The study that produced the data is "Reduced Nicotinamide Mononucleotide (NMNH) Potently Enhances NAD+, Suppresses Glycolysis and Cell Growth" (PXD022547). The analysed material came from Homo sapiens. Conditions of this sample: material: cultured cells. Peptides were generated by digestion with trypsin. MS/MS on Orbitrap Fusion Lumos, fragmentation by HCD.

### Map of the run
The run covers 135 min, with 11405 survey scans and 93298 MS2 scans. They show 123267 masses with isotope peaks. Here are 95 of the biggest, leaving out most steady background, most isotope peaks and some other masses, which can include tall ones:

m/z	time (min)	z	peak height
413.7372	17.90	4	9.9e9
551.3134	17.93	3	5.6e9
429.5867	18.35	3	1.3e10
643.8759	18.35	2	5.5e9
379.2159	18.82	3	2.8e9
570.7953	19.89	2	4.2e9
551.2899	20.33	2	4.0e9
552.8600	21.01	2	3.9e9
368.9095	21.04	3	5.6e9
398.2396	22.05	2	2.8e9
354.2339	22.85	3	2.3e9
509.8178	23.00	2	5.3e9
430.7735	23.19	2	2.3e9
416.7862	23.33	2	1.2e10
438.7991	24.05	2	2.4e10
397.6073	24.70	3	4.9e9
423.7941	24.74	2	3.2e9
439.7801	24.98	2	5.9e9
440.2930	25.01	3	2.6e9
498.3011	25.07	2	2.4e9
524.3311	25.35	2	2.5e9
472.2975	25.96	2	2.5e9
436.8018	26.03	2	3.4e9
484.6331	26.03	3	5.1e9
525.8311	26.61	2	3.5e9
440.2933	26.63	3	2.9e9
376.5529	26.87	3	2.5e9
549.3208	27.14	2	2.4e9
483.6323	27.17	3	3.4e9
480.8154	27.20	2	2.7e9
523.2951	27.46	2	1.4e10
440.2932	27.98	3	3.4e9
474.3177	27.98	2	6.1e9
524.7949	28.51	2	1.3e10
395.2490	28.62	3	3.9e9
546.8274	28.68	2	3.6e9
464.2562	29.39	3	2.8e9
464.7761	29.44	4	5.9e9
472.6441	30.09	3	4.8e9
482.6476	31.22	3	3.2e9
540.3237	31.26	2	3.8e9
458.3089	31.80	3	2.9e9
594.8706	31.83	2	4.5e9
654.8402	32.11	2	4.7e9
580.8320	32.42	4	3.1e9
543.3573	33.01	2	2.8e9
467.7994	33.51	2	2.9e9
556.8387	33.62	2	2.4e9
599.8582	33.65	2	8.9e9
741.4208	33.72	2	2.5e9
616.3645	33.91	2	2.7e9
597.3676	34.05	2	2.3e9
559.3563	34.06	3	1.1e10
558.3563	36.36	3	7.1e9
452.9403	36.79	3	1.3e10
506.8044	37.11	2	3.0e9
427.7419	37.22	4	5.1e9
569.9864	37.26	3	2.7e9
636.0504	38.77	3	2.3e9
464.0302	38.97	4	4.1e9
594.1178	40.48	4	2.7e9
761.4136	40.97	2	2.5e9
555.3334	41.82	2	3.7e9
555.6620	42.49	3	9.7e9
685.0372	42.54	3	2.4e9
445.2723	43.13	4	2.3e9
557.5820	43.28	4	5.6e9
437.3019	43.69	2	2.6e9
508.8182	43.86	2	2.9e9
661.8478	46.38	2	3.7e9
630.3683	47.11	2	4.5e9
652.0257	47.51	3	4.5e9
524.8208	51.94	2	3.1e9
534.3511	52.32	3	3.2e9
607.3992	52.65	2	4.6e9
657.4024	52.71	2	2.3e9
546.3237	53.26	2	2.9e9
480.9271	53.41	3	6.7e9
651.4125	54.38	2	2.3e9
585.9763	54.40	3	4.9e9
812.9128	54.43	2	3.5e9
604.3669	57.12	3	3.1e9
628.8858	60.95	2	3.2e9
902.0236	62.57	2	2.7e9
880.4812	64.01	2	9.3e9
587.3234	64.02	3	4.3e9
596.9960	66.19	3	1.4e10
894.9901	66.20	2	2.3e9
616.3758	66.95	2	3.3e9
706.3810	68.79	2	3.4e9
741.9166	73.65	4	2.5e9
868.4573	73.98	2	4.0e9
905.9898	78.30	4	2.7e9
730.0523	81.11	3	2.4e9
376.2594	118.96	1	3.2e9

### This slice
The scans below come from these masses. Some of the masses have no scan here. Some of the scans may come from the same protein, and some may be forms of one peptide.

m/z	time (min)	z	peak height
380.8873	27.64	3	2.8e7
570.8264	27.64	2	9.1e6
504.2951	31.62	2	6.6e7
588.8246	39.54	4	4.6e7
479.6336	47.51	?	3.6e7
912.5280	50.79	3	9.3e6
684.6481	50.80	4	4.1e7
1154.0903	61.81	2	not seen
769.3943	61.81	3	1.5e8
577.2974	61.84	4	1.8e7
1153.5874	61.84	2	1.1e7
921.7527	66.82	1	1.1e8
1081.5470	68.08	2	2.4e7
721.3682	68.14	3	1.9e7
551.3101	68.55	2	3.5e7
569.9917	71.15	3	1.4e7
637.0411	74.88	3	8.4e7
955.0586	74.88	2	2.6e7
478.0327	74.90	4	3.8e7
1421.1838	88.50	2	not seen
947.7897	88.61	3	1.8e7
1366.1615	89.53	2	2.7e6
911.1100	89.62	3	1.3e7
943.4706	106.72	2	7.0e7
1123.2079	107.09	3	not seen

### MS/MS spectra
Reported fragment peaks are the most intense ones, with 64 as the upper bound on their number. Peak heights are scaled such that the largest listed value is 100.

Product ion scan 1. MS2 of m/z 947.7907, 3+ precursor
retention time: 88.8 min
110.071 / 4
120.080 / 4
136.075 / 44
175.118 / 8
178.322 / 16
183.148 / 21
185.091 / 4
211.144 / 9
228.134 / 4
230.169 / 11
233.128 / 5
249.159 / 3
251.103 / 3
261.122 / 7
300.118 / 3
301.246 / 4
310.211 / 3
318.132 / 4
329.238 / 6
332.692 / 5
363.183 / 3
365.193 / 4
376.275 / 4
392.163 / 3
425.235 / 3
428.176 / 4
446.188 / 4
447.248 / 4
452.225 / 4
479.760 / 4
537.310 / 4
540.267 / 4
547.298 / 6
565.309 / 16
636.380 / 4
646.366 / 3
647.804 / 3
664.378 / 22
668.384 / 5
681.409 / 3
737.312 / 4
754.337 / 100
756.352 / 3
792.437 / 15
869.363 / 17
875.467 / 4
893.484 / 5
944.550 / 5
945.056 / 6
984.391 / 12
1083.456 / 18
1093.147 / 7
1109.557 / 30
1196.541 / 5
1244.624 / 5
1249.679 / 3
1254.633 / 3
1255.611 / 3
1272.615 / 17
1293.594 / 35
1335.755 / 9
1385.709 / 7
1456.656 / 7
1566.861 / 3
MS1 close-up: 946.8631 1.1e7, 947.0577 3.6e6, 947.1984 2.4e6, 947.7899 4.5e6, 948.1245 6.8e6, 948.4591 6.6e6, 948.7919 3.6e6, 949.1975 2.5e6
Interpreted peaks: y1 +R 175.118, y3 +MG 363.183, y6 +PYM 754.337, y7 +D 869.363, y8 +D 984.391, y9 +V 1083.456, y10 +I 1196.541, y11 +P 1293.594, y12 +Y 1456.656, b4 365.193, b5 +S 452.225, b6 +L 565.309, b7 +V 664.378, b7 2+ 332.692, b8 +Q 792.437, b9 +T 893.484, b9 2+ 447.248, b11 +TD 1109.557, b12 +Y 1272.615, b13 +I 1385.709, y6-NH3 737.312, b6-H2O 547.298, b7-H2O 646.366, b9-H2O 875.467, a6 537.310, a7 636.380, a12 1244.624, internal-PI-CO 183.148, internal-PI 211.144, internal-VQ 228.134, internal-YP-CO 233.128, internal-YP 261.122, internal-TTD-H2O 300.118, internal-PIV 310.211, internal-TTD 318.132, internal-PYM 392.163, internal-QTTD 446.188, internal-PIVDD 540.267, H immonium 110.071, Y immonium 136.075
Assignment: HGGLSLVQTTDYIYPIVDDPYMMGR [99%]

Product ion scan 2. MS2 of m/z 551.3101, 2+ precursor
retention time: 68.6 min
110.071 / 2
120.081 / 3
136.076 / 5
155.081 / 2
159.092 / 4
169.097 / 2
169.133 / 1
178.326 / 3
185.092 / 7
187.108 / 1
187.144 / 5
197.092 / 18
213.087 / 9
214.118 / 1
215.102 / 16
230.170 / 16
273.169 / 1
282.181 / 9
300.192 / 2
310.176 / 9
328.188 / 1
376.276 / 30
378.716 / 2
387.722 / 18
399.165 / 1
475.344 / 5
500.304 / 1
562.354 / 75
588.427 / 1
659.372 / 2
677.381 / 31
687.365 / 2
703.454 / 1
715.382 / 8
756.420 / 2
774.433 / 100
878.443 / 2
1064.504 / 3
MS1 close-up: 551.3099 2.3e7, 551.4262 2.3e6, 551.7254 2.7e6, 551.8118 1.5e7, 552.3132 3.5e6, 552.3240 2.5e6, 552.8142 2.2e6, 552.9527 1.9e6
Interpreted peaks: y1 +K[TMT6plex] 376.276, y2 +W 562.354, y3 +D 677.381, y4 +P 774.433, y4 2+ 387.722, b2 +[Acetyl]-AT 215.102, b3 +I 328.188, y3-H2O 659.372, y4-H2O 756.420, y4-H2O 2+ 378.716, b2-H2O 197.092, b3-H2O 310.176, a2 187.108, a3 300.192, internal-PD-CO 185.092, internal-PD 213.087, internal-PDW 399.165, W immonium 159.092, tag ion 230.170
Assignment: [Acetyl]-ATIPDWK[TMT6plex] [99%]

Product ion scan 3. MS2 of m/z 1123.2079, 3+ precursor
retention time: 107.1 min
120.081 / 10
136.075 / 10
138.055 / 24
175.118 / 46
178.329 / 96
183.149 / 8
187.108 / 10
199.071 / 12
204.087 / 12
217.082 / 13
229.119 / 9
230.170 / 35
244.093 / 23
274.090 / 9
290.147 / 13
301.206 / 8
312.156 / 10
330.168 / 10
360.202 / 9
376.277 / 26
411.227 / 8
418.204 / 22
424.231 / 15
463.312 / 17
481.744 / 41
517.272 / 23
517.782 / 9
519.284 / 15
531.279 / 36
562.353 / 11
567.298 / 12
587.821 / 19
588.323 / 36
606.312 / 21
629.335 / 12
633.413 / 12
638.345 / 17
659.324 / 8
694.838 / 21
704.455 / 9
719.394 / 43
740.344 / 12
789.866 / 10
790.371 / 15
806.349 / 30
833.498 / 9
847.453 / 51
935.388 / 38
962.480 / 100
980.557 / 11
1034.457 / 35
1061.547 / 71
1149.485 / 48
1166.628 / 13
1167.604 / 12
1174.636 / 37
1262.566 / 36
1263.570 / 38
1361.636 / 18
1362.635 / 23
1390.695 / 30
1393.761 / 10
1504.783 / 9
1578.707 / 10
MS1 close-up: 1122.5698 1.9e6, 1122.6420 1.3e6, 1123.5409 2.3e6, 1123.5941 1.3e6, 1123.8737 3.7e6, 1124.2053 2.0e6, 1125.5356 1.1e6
Interpreted peaks: y1 +R 175.118, y2 +D 290.147, y3 +Q 418.204, y4 +V 517.272, y6 +C[Carbamidomethyl]E 806.349, y7 +E 935.388, y8 +V 1034.457, y9 +D 1149.485, y10 +L 1262.566, y11 +V 1361.636, b3 +[TMT6plex]-GTM 519.284, b4 +S 606.312, b5 +L 719.394, b6 +Q 847.453, b7 +D 962.480, b8 +V 1061.547, b9 +L 1174.636, b11 +TD 1390.695, internal-TD-H2O 199.071, internal-TD 217.082, internal-DL 229.119, internal-QD 244.093, internal-LTD-H2O 312.156, internal-LTD 330.168, tag ion 230.170, y10 iso1 1263.570, y11 iso1 1362.635
Assignment: [TMT6plex]-GTMSLQDVLTDLSAESEVLDVEC[Carbamidomethyl]EVQDR [99%]

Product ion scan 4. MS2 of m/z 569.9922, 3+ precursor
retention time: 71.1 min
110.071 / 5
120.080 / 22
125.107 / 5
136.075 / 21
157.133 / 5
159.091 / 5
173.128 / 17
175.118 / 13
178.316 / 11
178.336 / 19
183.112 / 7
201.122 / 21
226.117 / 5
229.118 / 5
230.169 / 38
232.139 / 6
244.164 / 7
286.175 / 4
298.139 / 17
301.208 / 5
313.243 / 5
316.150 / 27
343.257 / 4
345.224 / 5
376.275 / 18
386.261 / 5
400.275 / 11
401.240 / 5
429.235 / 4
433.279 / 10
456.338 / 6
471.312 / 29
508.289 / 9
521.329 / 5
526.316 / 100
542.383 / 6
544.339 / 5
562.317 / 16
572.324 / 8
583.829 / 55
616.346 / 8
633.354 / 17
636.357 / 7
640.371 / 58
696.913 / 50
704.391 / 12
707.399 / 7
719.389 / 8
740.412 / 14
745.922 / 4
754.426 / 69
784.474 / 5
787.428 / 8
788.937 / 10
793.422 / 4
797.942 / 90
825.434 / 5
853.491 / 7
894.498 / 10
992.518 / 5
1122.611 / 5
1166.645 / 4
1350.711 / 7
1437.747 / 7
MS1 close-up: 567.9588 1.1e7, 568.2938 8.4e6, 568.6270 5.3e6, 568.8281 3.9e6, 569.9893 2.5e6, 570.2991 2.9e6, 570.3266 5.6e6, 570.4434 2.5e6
Interpreted peaks: y1 +R 175.118, y2 +G 232.139, y3 +L 345.224, y4 +Y 508.289, y5 2+ +K[TMT6plex] 433.279, y6 2+ +W 526.316, y7 +D 1166.645, y7 2+ 583.829, y8 2+ +L 640.371, y9 2+ +L 696.913, y10 2+ +D 754.426, y11 2+ +S 797.942, b2 +LS 201.122, b3 +D 316.150, b4 +L 429.235, y11-H2O 2+ 788.937, b2-H2O 183.112, b3-H2O 298.139, a2 173.128, a4 401.240, internal-DL 229.118, internal-K[TMT6plex]Y 521.329, Y immonium 136.075, W immonium 159.091, tag ion 230.169
Assignment: LSDLLDWK[TMT6plex]YLGR [99%]

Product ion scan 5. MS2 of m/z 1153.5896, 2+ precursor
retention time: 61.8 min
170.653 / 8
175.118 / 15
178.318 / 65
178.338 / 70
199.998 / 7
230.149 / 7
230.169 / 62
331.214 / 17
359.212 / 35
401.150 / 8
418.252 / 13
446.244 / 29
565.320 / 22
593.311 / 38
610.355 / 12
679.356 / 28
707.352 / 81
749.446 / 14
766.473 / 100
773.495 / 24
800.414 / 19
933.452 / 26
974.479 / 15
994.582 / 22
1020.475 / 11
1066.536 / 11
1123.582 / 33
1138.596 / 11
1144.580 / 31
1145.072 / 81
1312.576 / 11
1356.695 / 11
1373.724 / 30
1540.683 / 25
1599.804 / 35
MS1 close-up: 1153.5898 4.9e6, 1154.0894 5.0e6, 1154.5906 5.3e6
Interpreted peaks: y1 +R 175.118, y4 +K[TMT6plex]SF 766.473, y6 +LD 994.582, y9 +SYE 1373.724, y11 +PE 1599.804, y11 2+ 800.414, y14 2+ +SFN 974.479, b1 +[TMT6plex]-E 359.212, b2 +S 446.244, b3 +F 593.311, b4 +N 707.352, b6 +PE 933.452, b7 +S 1020.475, b9 +YE 1312.576, b11 +LD 1540.683, b14 2+ +K[TMT6plex]SF 1066.536, y4-NH3 749.446, y9-NH3 1356.695, a1 331.214, a2 418.252, a3 565.320, a4 679.356, p-H2O 2+ 1144.580, p-NH3 2+ 1145.072, tag ion 230.169
Assignment: [TMT6plex]-ESFNPESYELDK[TMT6plex]SFR [99%]

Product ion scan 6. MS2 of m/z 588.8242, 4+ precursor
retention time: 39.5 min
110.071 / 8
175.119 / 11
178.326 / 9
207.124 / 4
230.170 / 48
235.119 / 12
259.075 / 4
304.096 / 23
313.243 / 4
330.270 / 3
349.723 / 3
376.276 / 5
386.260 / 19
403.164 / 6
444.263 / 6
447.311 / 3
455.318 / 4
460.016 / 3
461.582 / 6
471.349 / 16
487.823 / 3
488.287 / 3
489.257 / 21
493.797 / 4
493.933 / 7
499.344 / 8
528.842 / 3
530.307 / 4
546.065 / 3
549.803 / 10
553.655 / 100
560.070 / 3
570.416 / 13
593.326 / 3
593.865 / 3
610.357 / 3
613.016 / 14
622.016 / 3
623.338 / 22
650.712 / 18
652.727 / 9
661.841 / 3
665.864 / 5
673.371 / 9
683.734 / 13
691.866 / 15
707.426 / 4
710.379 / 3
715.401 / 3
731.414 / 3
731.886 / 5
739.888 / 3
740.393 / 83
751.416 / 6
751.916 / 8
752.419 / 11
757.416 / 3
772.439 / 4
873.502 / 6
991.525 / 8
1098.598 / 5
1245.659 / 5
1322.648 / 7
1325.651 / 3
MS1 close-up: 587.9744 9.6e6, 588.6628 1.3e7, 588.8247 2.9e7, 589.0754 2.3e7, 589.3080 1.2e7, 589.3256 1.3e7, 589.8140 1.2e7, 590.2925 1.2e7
Interpreted peaks: no ion series assigned
Assignment: none found

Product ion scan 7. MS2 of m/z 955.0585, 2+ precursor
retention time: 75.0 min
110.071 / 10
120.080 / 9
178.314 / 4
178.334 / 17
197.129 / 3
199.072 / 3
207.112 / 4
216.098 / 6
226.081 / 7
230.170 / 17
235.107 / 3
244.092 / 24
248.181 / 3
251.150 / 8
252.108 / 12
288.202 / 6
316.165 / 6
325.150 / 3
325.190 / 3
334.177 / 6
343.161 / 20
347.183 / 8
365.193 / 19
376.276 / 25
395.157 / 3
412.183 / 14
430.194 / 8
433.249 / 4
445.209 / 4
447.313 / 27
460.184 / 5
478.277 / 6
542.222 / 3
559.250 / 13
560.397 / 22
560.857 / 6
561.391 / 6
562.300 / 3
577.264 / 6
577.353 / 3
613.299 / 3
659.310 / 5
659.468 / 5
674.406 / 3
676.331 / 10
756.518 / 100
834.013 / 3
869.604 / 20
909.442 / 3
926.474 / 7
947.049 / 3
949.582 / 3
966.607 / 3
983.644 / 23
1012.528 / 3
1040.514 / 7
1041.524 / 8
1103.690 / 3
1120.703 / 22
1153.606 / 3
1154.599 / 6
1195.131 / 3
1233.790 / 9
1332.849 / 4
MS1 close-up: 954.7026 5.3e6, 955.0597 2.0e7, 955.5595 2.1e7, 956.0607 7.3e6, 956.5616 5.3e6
Interpreted peaks: y1 +K[TMT6plex] 376.276, y2 +A 447.313, y3 +L 560.397, y4 +V 659.468, y5 +P 756.518, y6 +L 869.604, y7 +N 983.644, y8 +H 1120.703, y8 2+ 560.857, y9 +I 1233.790, y10 +V 1332.849, b2 +NE 244.092, b3 +V 343.161, b4 +S 430.194, b5 +F 577.264, b6 +V 676.331, b8 +IH 926.474, b9 +N 1040.514, b10 +L 1153.606, y8-NH3 1103.690, b2-H2O 226.081, b3-H2O 325.150, b4-H2O 412.183, b5-H2O 559.250, b6-NH3 659.310, b8-NH3 909.442, a2 216.098, a9 1012.528, internal-PV 197.129, internal-SF-CO 207.112, internal-SF 235.107, internal-IH 251.150, internal-HN 252.108, internal-VSF-H2O 316.165, internal-VSF 334.177, internal-IHN 365.193, internal-IHNL 478.277, H immonium 110.071, F immonium 120.080, tag ion 230.170, b9 iso1 1041.524
Assignment: NEVSFVIHNLPVLAK[TMT6plex] [99%]

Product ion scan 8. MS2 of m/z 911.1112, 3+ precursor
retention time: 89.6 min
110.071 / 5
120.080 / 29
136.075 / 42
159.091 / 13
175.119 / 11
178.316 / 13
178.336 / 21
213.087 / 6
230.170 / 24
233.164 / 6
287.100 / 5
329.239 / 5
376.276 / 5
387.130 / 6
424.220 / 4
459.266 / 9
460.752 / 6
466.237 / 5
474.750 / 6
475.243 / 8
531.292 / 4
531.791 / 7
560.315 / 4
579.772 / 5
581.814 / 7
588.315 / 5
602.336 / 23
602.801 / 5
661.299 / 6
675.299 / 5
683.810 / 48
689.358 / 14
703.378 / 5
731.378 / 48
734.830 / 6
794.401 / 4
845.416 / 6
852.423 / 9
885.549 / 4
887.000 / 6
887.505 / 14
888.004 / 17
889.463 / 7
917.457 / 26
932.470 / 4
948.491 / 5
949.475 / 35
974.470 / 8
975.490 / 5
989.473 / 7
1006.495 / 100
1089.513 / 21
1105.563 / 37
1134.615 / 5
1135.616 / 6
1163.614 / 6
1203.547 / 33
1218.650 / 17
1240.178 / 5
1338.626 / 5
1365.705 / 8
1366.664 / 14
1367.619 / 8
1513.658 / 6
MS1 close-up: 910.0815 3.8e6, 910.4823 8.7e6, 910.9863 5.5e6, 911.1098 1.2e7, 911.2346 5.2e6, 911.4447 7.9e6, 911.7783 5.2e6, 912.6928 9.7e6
Interpreted peaks: y1 +R 175.119, y4 +QGV 459.266, y5 +E 588.315, y6 +T 689.358, y7 +Y 852.423, y8 +P 949.475, y8 2+ 475.243, y9 +G 1006.495, y10 +V 1105.563, y11 +L 1218.650, y12 +F 1365.705, b1 +[TMT6plex]-V 329.239, b4 +TGD 602.336, b5 +E 731.378, b6 +W 917.457, b7 +G 974.470, b8 +D 1089.513, b9 +N 1203.547, y8-H2O 2+ 466.237, y9-NH3 989.473, a5 703.378, a6 889.463, internal-GDN 287.100, internal-YFL 424.220, F immonium 120.080, Y immonium 136.075, W immonium 159.091, tag ion 230.170
Assignment: [TMT6plex]-VTGDEWGDNYFLVGPYTEQGVR [99%]

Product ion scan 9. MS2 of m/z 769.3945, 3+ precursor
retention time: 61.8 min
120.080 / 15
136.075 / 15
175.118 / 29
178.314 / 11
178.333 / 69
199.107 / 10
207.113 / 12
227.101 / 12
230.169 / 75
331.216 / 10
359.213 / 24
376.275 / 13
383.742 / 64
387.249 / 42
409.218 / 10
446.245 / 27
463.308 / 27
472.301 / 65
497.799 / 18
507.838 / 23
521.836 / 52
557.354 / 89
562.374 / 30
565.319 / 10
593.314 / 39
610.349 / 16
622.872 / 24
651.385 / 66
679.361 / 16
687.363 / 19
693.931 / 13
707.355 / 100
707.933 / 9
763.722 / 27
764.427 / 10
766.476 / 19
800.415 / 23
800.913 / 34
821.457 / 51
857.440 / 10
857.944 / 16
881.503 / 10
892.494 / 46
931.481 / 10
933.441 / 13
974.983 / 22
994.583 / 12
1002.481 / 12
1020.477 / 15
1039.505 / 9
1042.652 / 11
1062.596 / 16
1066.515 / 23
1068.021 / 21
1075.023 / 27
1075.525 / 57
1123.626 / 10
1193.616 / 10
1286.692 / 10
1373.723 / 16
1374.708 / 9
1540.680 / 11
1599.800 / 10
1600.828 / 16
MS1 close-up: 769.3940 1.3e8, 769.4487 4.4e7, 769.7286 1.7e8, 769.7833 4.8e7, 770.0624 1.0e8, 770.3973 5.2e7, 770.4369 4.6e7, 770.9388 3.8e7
Same neutral mass as scan 5, in a different charge state and at about the same time. The peaks in common include that scan's b11, b14 2+, y1, y4, y6, y9, y11 and y11 2+.
Interpreted peaks: y1 +R 175.118, y3 +SF 409.218, y4 +K[TMT6plex] 766.476, y4 2+ 383.742, y5 +D 881.503, y6 +L 994.583, y6 2+ 497.799, y7 +E 1123.626, y8 +Y 1286.692, y9 +S 1373.723, y9 2+ 687.363, y11 +PE 1599.800, y11 2+ 800.415, y12 2+ +N 857.440, b1 +[TMT6plex]-E 359.213, b2 +S 446.245, b3 +F 593.314, b4 +N 707.355, b6 +PE 933.441, b7 +S 1020.477, b11 1540.680, b14 2+ +K[TMT6plex]SF 1066.515, b7-H2O 1002.481, a1 331.216, a3 565.319, a4 679.361, p-NH3 3+ 763.722, F immonium 120.080, Y immonium 136.075, tag ion 230.169, y11 2+ iso1 800.913, y12 2+ iso1 857.944
Assignment: [TMT6plex]-ESFNPESYELDK[TMT6plex]SFR [99%]

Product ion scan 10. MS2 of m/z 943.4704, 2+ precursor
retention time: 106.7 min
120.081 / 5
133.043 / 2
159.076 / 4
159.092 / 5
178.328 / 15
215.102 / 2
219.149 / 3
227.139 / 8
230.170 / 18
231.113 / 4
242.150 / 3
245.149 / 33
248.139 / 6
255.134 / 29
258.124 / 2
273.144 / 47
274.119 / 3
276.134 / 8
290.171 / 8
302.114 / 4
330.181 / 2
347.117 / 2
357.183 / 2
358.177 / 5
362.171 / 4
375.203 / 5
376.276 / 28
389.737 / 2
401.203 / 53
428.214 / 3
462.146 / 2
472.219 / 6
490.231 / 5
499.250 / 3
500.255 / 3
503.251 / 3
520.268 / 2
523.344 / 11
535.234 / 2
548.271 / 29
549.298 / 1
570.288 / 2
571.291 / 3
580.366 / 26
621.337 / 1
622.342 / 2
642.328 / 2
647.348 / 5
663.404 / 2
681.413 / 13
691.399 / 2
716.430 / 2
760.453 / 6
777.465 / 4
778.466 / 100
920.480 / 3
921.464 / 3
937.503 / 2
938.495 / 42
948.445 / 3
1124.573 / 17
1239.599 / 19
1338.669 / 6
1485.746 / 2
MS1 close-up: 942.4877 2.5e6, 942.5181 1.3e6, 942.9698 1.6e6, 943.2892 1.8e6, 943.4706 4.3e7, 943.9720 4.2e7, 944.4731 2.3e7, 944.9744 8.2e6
Interpreted peaks: no ion series assigned
Assignment: no peptide assigned

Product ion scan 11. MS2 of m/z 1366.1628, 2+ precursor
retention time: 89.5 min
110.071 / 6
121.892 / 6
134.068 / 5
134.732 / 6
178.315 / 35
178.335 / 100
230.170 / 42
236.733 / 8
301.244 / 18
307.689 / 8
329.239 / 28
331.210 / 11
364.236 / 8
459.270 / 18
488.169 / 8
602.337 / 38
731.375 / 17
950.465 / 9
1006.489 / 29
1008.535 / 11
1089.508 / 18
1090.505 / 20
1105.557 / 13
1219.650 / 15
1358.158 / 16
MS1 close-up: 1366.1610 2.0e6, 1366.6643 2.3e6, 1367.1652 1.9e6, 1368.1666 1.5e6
The same neutral mass as scan 8, in a different charge state and at about the same time. The peaks in common include scan 8's b1, b4, b5, b8, y4, y9 and y10.
Interpreted peaks: y3 +GVR 331.210, y4 +Q 459.270, y9 1006.489, y10 +V 1105.557, b1 +[TMT6plex]-V 329.239, b4 +TGD 602.337, b5 +E 731.375, b8 +WGD 1089.508, a1 301.244, tag ion 230.170, b8 iso1 1090.505
Assignment: [TMT6plex]-VTGDEWGDNYFLVGPYTEQGVR [90%]

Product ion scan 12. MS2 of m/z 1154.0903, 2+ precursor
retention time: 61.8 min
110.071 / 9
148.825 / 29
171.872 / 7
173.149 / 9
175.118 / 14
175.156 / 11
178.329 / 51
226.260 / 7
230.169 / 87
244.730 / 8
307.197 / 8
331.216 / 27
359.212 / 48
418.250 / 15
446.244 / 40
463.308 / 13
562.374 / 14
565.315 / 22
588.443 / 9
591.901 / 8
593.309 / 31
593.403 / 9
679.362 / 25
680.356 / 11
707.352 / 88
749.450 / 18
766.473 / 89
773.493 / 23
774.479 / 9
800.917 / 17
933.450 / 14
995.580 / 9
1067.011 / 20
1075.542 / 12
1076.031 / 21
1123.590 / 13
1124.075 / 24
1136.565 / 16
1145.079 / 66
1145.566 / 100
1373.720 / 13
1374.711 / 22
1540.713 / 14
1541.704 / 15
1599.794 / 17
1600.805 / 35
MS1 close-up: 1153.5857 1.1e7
Interpreted peaks: y1 +R 175.118, y4 +K[TMT6plex]SF 766.473, y9 1373.720, y11 +PE 1599.794, b1 +[TMT6plex]-E 359.212, b2 +S 446.244, b3 +F 593.309, b4 +N 707.352, b6 +PE 933.450, b11 1540.713, y4-NH3 749.450, a1 331.216, a2 418.250, a3 565.315, a4 679.362, p-NH3 2+ 1145.079, tag ion 230.169, b11 iso1 1541.704, y11 iso1 1600.805
Assignment: [TMT6plex]-ESFNPESYELDK[TMT6plex]SFR isolated at M+1 [99%]

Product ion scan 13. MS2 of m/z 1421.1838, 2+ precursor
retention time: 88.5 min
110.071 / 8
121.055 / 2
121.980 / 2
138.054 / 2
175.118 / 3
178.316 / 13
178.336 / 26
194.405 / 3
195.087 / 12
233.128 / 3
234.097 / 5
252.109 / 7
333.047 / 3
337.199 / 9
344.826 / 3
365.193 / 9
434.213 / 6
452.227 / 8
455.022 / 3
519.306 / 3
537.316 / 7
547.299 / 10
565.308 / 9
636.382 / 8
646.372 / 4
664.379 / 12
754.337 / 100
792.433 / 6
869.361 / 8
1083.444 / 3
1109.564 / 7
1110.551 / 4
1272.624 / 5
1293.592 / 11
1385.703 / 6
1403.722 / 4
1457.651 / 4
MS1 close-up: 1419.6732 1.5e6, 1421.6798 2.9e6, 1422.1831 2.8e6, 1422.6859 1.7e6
Same neutral mass as scan 1, in a different charge state and at about the same time. Shared peaks include scan 1's b11, b12, b13, y1, y6, y7, y9 and y11.
Interpreted peaks: y1 +R 175.118, y6 754.337, y7 +D 869.361, y9 +VD 1083.444, y11 +PI 1293.592, b2 +HG 195.087, b3 +G 252.109, b4 +L 365.193, b5 +S 452.227, b6 +L 565.308, b7 +V 664.379, b8 +Q 792.433, b11 +TTD 1109.564, b12 +Y 1272.624, b13 +I 1385.703, b3-H2O 234.097, b5-H2O 434.213, b6-H2O 547.299, b7-H2O 646.372, a4 337.199, a6 537.316, a7 636.382, H immonium 110.071
Assignment: HGGLSLVQTTDYIYPIVDDPYMMGR [99%]

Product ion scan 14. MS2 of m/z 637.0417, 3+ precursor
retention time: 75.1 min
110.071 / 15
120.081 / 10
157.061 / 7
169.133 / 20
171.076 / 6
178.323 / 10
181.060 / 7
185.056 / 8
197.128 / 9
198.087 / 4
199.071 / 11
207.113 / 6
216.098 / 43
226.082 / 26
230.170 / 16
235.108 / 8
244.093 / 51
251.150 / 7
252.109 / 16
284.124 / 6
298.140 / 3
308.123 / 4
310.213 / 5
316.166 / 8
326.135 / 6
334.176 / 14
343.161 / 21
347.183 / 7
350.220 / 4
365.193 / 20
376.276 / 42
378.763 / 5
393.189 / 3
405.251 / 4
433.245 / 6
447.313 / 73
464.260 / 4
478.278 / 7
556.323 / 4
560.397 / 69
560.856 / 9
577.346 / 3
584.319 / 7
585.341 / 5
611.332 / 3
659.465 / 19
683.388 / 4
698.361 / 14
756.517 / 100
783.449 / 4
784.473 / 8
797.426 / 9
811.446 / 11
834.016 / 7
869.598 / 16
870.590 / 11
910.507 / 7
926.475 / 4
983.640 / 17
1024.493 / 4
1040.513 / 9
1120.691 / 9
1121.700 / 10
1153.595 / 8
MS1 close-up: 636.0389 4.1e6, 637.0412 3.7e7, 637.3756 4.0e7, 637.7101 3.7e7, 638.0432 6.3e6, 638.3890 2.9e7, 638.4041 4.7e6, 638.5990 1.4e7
Same neutral mass as scan 7, in a different charge state and at about the same time. The peaks in common include scan 7's y1, y2, y3, y4, y5, y6, y7 and y8 2+.
Interpreted peaks: y1 +K[TMT6plex] 376.276, y2 +A 447.313, y3 +L 560.397, y4 +V 659.465, y5 +P 756.517, y5 2+ 378.763, y6 +L 869.598, y7 +N 983.640, y8 2+ +H 560.856, b2 +NE 244.093, b3 +V 343.161, b8 926.475, b9 +N 1040.513, b10 +L 1153.595, b2-H2O 226.082, b3-NH3 326.135, a2 216.098, internal-PV-CO 169.133, internal-PV 197.128, internal-SF-CO 207.113, internal-SF 235.108, internal-IH 251.150, internal-HN 252.109, internal-LPV 310.213, internal-VSF-H2O 316.166, internal-VSF 334.176, internal-VIH 350.220, internal-IHN 365.193, internal-VSFV 433.245, internal-VIHN 464.260, internal-IHNL 478.278, H immonium 110.071, F immonium 120.081, tag ion 230.170
Assignment: NEVSFVIHNLPVLAK[TMT6plex] [99%]

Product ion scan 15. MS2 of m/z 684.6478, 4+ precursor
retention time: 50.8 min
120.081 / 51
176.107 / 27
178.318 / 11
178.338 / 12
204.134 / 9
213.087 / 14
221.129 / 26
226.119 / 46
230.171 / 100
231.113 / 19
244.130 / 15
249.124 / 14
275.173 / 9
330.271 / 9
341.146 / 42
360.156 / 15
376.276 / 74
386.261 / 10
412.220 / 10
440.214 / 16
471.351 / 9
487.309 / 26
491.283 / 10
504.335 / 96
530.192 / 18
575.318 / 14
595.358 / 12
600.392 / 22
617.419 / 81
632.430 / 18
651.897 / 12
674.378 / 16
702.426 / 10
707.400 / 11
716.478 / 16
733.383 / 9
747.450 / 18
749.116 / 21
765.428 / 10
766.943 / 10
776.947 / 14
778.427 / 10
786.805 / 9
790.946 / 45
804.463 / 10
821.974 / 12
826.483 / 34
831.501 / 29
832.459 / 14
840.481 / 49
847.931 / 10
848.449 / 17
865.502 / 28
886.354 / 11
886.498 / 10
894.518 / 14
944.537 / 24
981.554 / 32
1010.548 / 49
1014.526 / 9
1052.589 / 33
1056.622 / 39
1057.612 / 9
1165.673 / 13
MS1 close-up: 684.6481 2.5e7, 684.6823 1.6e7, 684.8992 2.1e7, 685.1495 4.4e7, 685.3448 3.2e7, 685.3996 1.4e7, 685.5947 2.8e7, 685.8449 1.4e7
Interpreted peaks: y1 +K[TMT6plex] 376.276, y2 +Q 504.335, y3 +L 617.419, y4 +V 716.478, y5 +D 831.501, y7 +PQ 1056.622, y11 2+ 865.502, y13 2+ +GT 944.537, y14 3+ +K[TMT6plex] 749.116, y15 3+ +L 786.805, b2 +FT 249.124, b10 2+ 790.946, b11 2+ +V 840.481, b14 2+ +PQD 1010.548, y2-NH3 487.309, y3-NH3 600.392, b2-H2O 231.113, b3-H2O 360.156, a2 221.129, internal-PQ 226.119, internal-PQD 341.146, internal-VPQD 440.214, internal-LK[TMT6plex] 471.351, internal-GC[Carbamidomethyl]K[TMT6plex] 575.318, F immonium 120.081, tag ion 230.171
Assignment: FTELK[TMT6plex]GTGC[Carbamidomethyl]K[TMT6plex]VPQDVLQK[TMT6plex] [99%]

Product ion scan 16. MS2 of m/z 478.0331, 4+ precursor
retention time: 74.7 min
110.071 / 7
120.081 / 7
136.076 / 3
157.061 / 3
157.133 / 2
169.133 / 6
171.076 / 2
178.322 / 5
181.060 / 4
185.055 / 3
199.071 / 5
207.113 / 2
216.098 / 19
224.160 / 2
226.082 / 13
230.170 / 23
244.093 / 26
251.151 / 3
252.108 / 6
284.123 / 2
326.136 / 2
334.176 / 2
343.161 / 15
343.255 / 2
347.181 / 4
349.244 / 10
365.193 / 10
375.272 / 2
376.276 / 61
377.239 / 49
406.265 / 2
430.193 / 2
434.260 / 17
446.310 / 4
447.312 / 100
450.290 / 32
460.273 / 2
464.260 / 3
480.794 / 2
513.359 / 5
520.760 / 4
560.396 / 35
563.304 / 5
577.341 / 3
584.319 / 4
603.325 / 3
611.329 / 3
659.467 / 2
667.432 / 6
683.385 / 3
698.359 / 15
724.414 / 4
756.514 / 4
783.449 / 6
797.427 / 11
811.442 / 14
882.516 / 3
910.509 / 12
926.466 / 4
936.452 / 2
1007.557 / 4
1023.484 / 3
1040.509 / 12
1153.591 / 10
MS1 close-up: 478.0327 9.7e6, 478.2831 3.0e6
The same neutral mass as scan 14, at another charge and at about the same time. Shared peaks include scan 14's b8, b9, b10, y1, y2, y3, y4 and y5.
Interpreted peaks: y1 +K[TMT6plex] 376.276, y2 +A 447.312, y2 2+ 224.160, y3 +L 560.396, y4 +V 659.467, y5 +P 756.514, b2 +NE 244.093, b3 +V 343.161, b4 +S 430.193, b8 926.466, b9 +N 1040.509, b9 2+ 520.760, b10 +L 1153.591, b2-H2O 226.082, b3-NH3 326.136, b9-NH3 1023.484, a2 216.098, internal-IH 251.151, internal-HN 252.108, internal-VSF 334.176, internal-IHN 365.193, internal-VIHN 464.260, H immonium 110.071, F immonium 120.081, tag ion 230.170
Assignment: NEVSFVIHNLPVLAK[TMT6plex] [99%]

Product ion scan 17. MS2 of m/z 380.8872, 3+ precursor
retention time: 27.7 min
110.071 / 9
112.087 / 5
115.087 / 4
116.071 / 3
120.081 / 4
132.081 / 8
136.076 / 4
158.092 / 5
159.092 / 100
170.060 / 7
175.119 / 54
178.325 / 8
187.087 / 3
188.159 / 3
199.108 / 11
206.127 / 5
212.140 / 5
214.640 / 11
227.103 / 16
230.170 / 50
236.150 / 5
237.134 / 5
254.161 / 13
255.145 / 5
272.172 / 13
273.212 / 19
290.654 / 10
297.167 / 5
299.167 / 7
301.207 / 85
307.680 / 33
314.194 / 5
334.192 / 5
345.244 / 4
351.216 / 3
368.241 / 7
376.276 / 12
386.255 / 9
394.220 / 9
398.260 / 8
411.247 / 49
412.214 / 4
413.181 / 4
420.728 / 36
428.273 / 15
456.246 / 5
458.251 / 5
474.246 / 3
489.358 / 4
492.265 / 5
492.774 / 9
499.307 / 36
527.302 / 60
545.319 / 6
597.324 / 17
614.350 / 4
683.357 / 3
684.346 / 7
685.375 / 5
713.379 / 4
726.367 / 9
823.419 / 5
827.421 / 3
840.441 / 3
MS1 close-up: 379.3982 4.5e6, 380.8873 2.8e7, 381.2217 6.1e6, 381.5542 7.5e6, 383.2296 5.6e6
Interpreted peaks: y1 +R 175.119, y3 +PR 428.273, y3 2+ 214.640, y4 +W 614.350, y4 2+ 307.680, y6 +PE 840.441, y6 2+ 420.728, b1 +[TMT6plex]-A 301.207, b2 +P 398.260, b3 +E 527.302, b4 +W 713.379, y1-NH3 158.092, y2-NH3 314.194, y3-NH3 411.247, y3-NH3 2+ 206.127, y4-NH3 597.324, y4-NH3 2+ 299.167, y5-NH3 726.367, y6-NH3 823.419, y6-NH3 2+ 412.214, a1 273.212, a3 499.307, internal-PE-CO 199.108, internal-PE 227.103, internal-PR 254.161, internal-PEW 413.181, R-NH3 immonium 112.087, W immonium 159.092, tag ion 230.170
Assignment: [TMT6plex]-APEWPRR [99%]

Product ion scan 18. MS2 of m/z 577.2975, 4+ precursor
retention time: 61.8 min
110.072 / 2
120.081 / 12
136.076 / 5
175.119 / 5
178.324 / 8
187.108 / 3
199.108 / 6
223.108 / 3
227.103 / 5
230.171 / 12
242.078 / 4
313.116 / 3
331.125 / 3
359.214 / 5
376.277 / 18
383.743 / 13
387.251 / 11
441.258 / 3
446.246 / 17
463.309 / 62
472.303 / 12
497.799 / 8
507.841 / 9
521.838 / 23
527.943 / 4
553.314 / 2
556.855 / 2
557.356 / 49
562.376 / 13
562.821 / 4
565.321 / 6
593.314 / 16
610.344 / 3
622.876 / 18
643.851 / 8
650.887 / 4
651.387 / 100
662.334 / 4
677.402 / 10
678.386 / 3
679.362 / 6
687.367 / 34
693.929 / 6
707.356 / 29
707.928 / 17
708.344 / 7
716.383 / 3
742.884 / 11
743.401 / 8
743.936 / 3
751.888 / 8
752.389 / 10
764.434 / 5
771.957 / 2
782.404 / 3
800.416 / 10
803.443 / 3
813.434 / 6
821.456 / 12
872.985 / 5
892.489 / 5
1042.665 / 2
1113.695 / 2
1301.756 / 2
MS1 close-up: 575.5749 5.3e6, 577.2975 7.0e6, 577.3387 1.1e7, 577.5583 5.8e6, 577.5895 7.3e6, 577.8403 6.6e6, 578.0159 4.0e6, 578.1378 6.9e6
The same neutral mass as scan 9, in a different charge state and at about the same time. The peaks in common include scan 9's b2, b3, b4, y1, y4 2+, y6 2+, y9 2+ and y11 2+.
Interpreted peaks: y1 +R 175.119, y4 2+ +K[TMT6plex]SF 383.743, y5 2+ +D 441.258, y6 2+ +L 497.799, y8 2+ +YE 643.851, y9 2+ +S 687.367, y10 2+ +E 751.888, y11 2+ +P 800.416, b1 +[TMT6plex]-E 359.214, b2 +S 446.246, b3 +F 593.314, b4 +N 707.356, y7-H2O 2+ 553.314, y10-H2O 2+ 742.884, a3 565.321, a4 679.362, F immonium 120.081, Y immonium 136.076, tag ion 230.171, y10 2+ iso1 752.389
Assignment: [TMT6plex]-ESFNPESYELDK[TMT6plex]SFR [99%]
Another precursor seems to contribute: [TMT6plex]-K[TMT6plex]ADIGVAMGIAGSDVSK[TMT6plex], 4+, precursor 577.34. Ions: y1 376.277, y2 463.309, y3 562.376, y4 677.402, y5 764.434, y6 821.456, y7 892.489, b6 1042.665

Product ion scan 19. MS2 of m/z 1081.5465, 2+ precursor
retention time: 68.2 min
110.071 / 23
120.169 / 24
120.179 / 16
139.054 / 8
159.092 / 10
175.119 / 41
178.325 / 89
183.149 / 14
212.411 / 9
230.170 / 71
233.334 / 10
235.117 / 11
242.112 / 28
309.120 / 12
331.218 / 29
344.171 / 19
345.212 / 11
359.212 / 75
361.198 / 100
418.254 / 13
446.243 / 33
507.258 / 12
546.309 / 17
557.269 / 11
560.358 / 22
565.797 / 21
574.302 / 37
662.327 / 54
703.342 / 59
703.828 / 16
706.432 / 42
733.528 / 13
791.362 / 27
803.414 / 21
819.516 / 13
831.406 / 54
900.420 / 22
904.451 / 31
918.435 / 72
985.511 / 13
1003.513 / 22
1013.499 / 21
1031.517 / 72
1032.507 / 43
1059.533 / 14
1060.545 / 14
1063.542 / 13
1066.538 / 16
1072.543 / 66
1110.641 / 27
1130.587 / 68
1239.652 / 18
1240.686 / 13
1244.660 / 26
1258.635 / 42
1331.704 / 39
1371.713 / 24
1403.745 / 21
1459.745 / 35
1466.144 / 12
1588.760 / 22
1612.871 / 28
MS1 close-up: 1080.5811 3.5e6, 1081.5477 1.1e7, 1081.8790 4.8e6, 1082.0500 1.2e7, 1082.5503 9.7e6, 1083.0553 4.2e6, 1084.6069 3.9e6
Interpreted peaks: y1 +R 175.119, y2 +W 361.198, y5 +ATE 662.327, y6 +E 791.362, y7 +L 904.451, y8 +Q 1032.507, y10 +LV 1244.660, y11 +S 1331.704, y12 +Q 1459.745, b1 +[TMT6plex]-E 359.212, b2 +S 446.243, b3 +Q 574.302, b4 +E 703.342, b5 +Q 831.406, b6 +S 918.435, b7 +L 1031.517, b8 +V 1130.587, b9 +Q 1258.635, b10 +L 1371.713, y2-NH3 344.171, b3-NH3 557.269, b6-H2O 900.420, b7-H2O 1013.499, a1 331.218, a2 418.254, a3 546.309, p-H2O 2+ 1072.543, W immonium 159.092, tag ion 230.170
Assignment: [TMT6plex]-ESQEQSLVQLEATEWR [99%]

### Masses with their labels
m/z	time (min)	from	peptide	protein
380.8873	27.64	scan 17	[TMT6plex]-APEWPRR	GYS1
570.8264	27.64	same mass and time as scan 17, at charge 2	[TMT6plex]-APEWPRR	GYS1
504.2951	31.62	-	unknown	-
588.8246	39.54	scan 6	unknown	-
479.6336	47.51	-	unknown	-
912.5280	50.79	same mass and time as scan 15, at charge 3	FTELK[TMT6plex]GTGC[Carbamidomethyl]K[TMT6plex]VPQDVLQK[TMT6plex]	SEPHS1
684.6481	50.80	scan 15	FTELK[TMT6plex]GTGC[Carbamidomethyl]K[TMT6plex]VPQDVLQK[TMT6plex]	SEPHS1
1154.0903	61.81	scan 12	[TMT6plex]-ESFNPESYELDK[TMT6plex]SFR isolated at M+1	SEPHS1
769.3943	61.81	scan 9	[TMT6plex]-ESFNPESYELDK[TMT6plex]SFR	SEPHS1
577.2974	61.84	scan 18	[TMT6plex]-ESFNPESYELDK[TMT6plex]SFR	SEPHS1
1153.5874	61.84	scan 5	[TMT6plex]-ESFNPESYELDK[TMT6plex]SFR	SEPHS1
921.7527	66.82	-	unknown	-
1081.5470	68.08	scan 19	[TMT6plex]-ESQEQSLVQLEATEWR	PPP1R18
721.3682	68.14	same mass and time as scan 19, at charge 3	[TMT6plex]-ESQEQSLVQLEATEWR	PPP1R18
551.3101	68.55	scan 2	[Acetyl]-ATIPDWK[TMT6plex]	PPP1R18
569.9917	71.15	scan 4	LSDLLDWK[TMT6plex]YLGR	GYS1
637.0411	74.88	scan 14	NEVSFVIHNLPVLAK[TMT6plex]	SEPHS1
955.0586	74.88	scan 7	NEVSFVIHNLPVLAK[TMT6plex]	SEPHS1
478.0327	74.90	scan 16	NEVSFVIHNLPVLAK[TMT6plex]	SEPHS1
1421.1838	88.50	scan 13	HGGLSLVQTTDYIYPIVDDPYMMGR	SEPHS1
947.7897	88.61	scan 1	HGGLSLVQTTDYIYPIVDDPYMMGR	SEPHS1
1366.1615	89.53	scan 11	[TMT6plex]-VTGDEWGDNYFLVGPYTEQGVR	GYS1
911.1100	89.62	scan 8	[TMT6plex]-VTGDEWGDNYFLVGPYTEQGVR	GYS1
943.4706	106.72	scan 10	unknown	-
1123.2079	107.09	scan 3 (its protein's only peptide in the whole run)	[TMT6plex]-GTMSLQDVLTDLSAESEVLDVEC[Carbamidomethyl]EVQDR	DAGLB (rests on one peptide)

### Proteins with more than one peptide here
- Scans 1, 5, 7, 9, 12, 13, 14, 15, 16 and 18: 4 peptides of Selenide, water dikinase 1 (SEPHS1, P49903). These scans cover residues 5-19, 23-40, 77-101 and 284-298 of its 392 residues.
- Scans 2 and 19: 2 peptides of Phostensin (PPP1R18, Q6NYC8). These scans cover residues 2-8 and 247-262 of its 613 residues.
- Scans 4, 8, 11 and 17: 3 peptides of Glycogen [starch] synthase, muscle (GYS1, P13807). These scans cover residues 53-74, 592-603 and 690-696 of its 737 residues.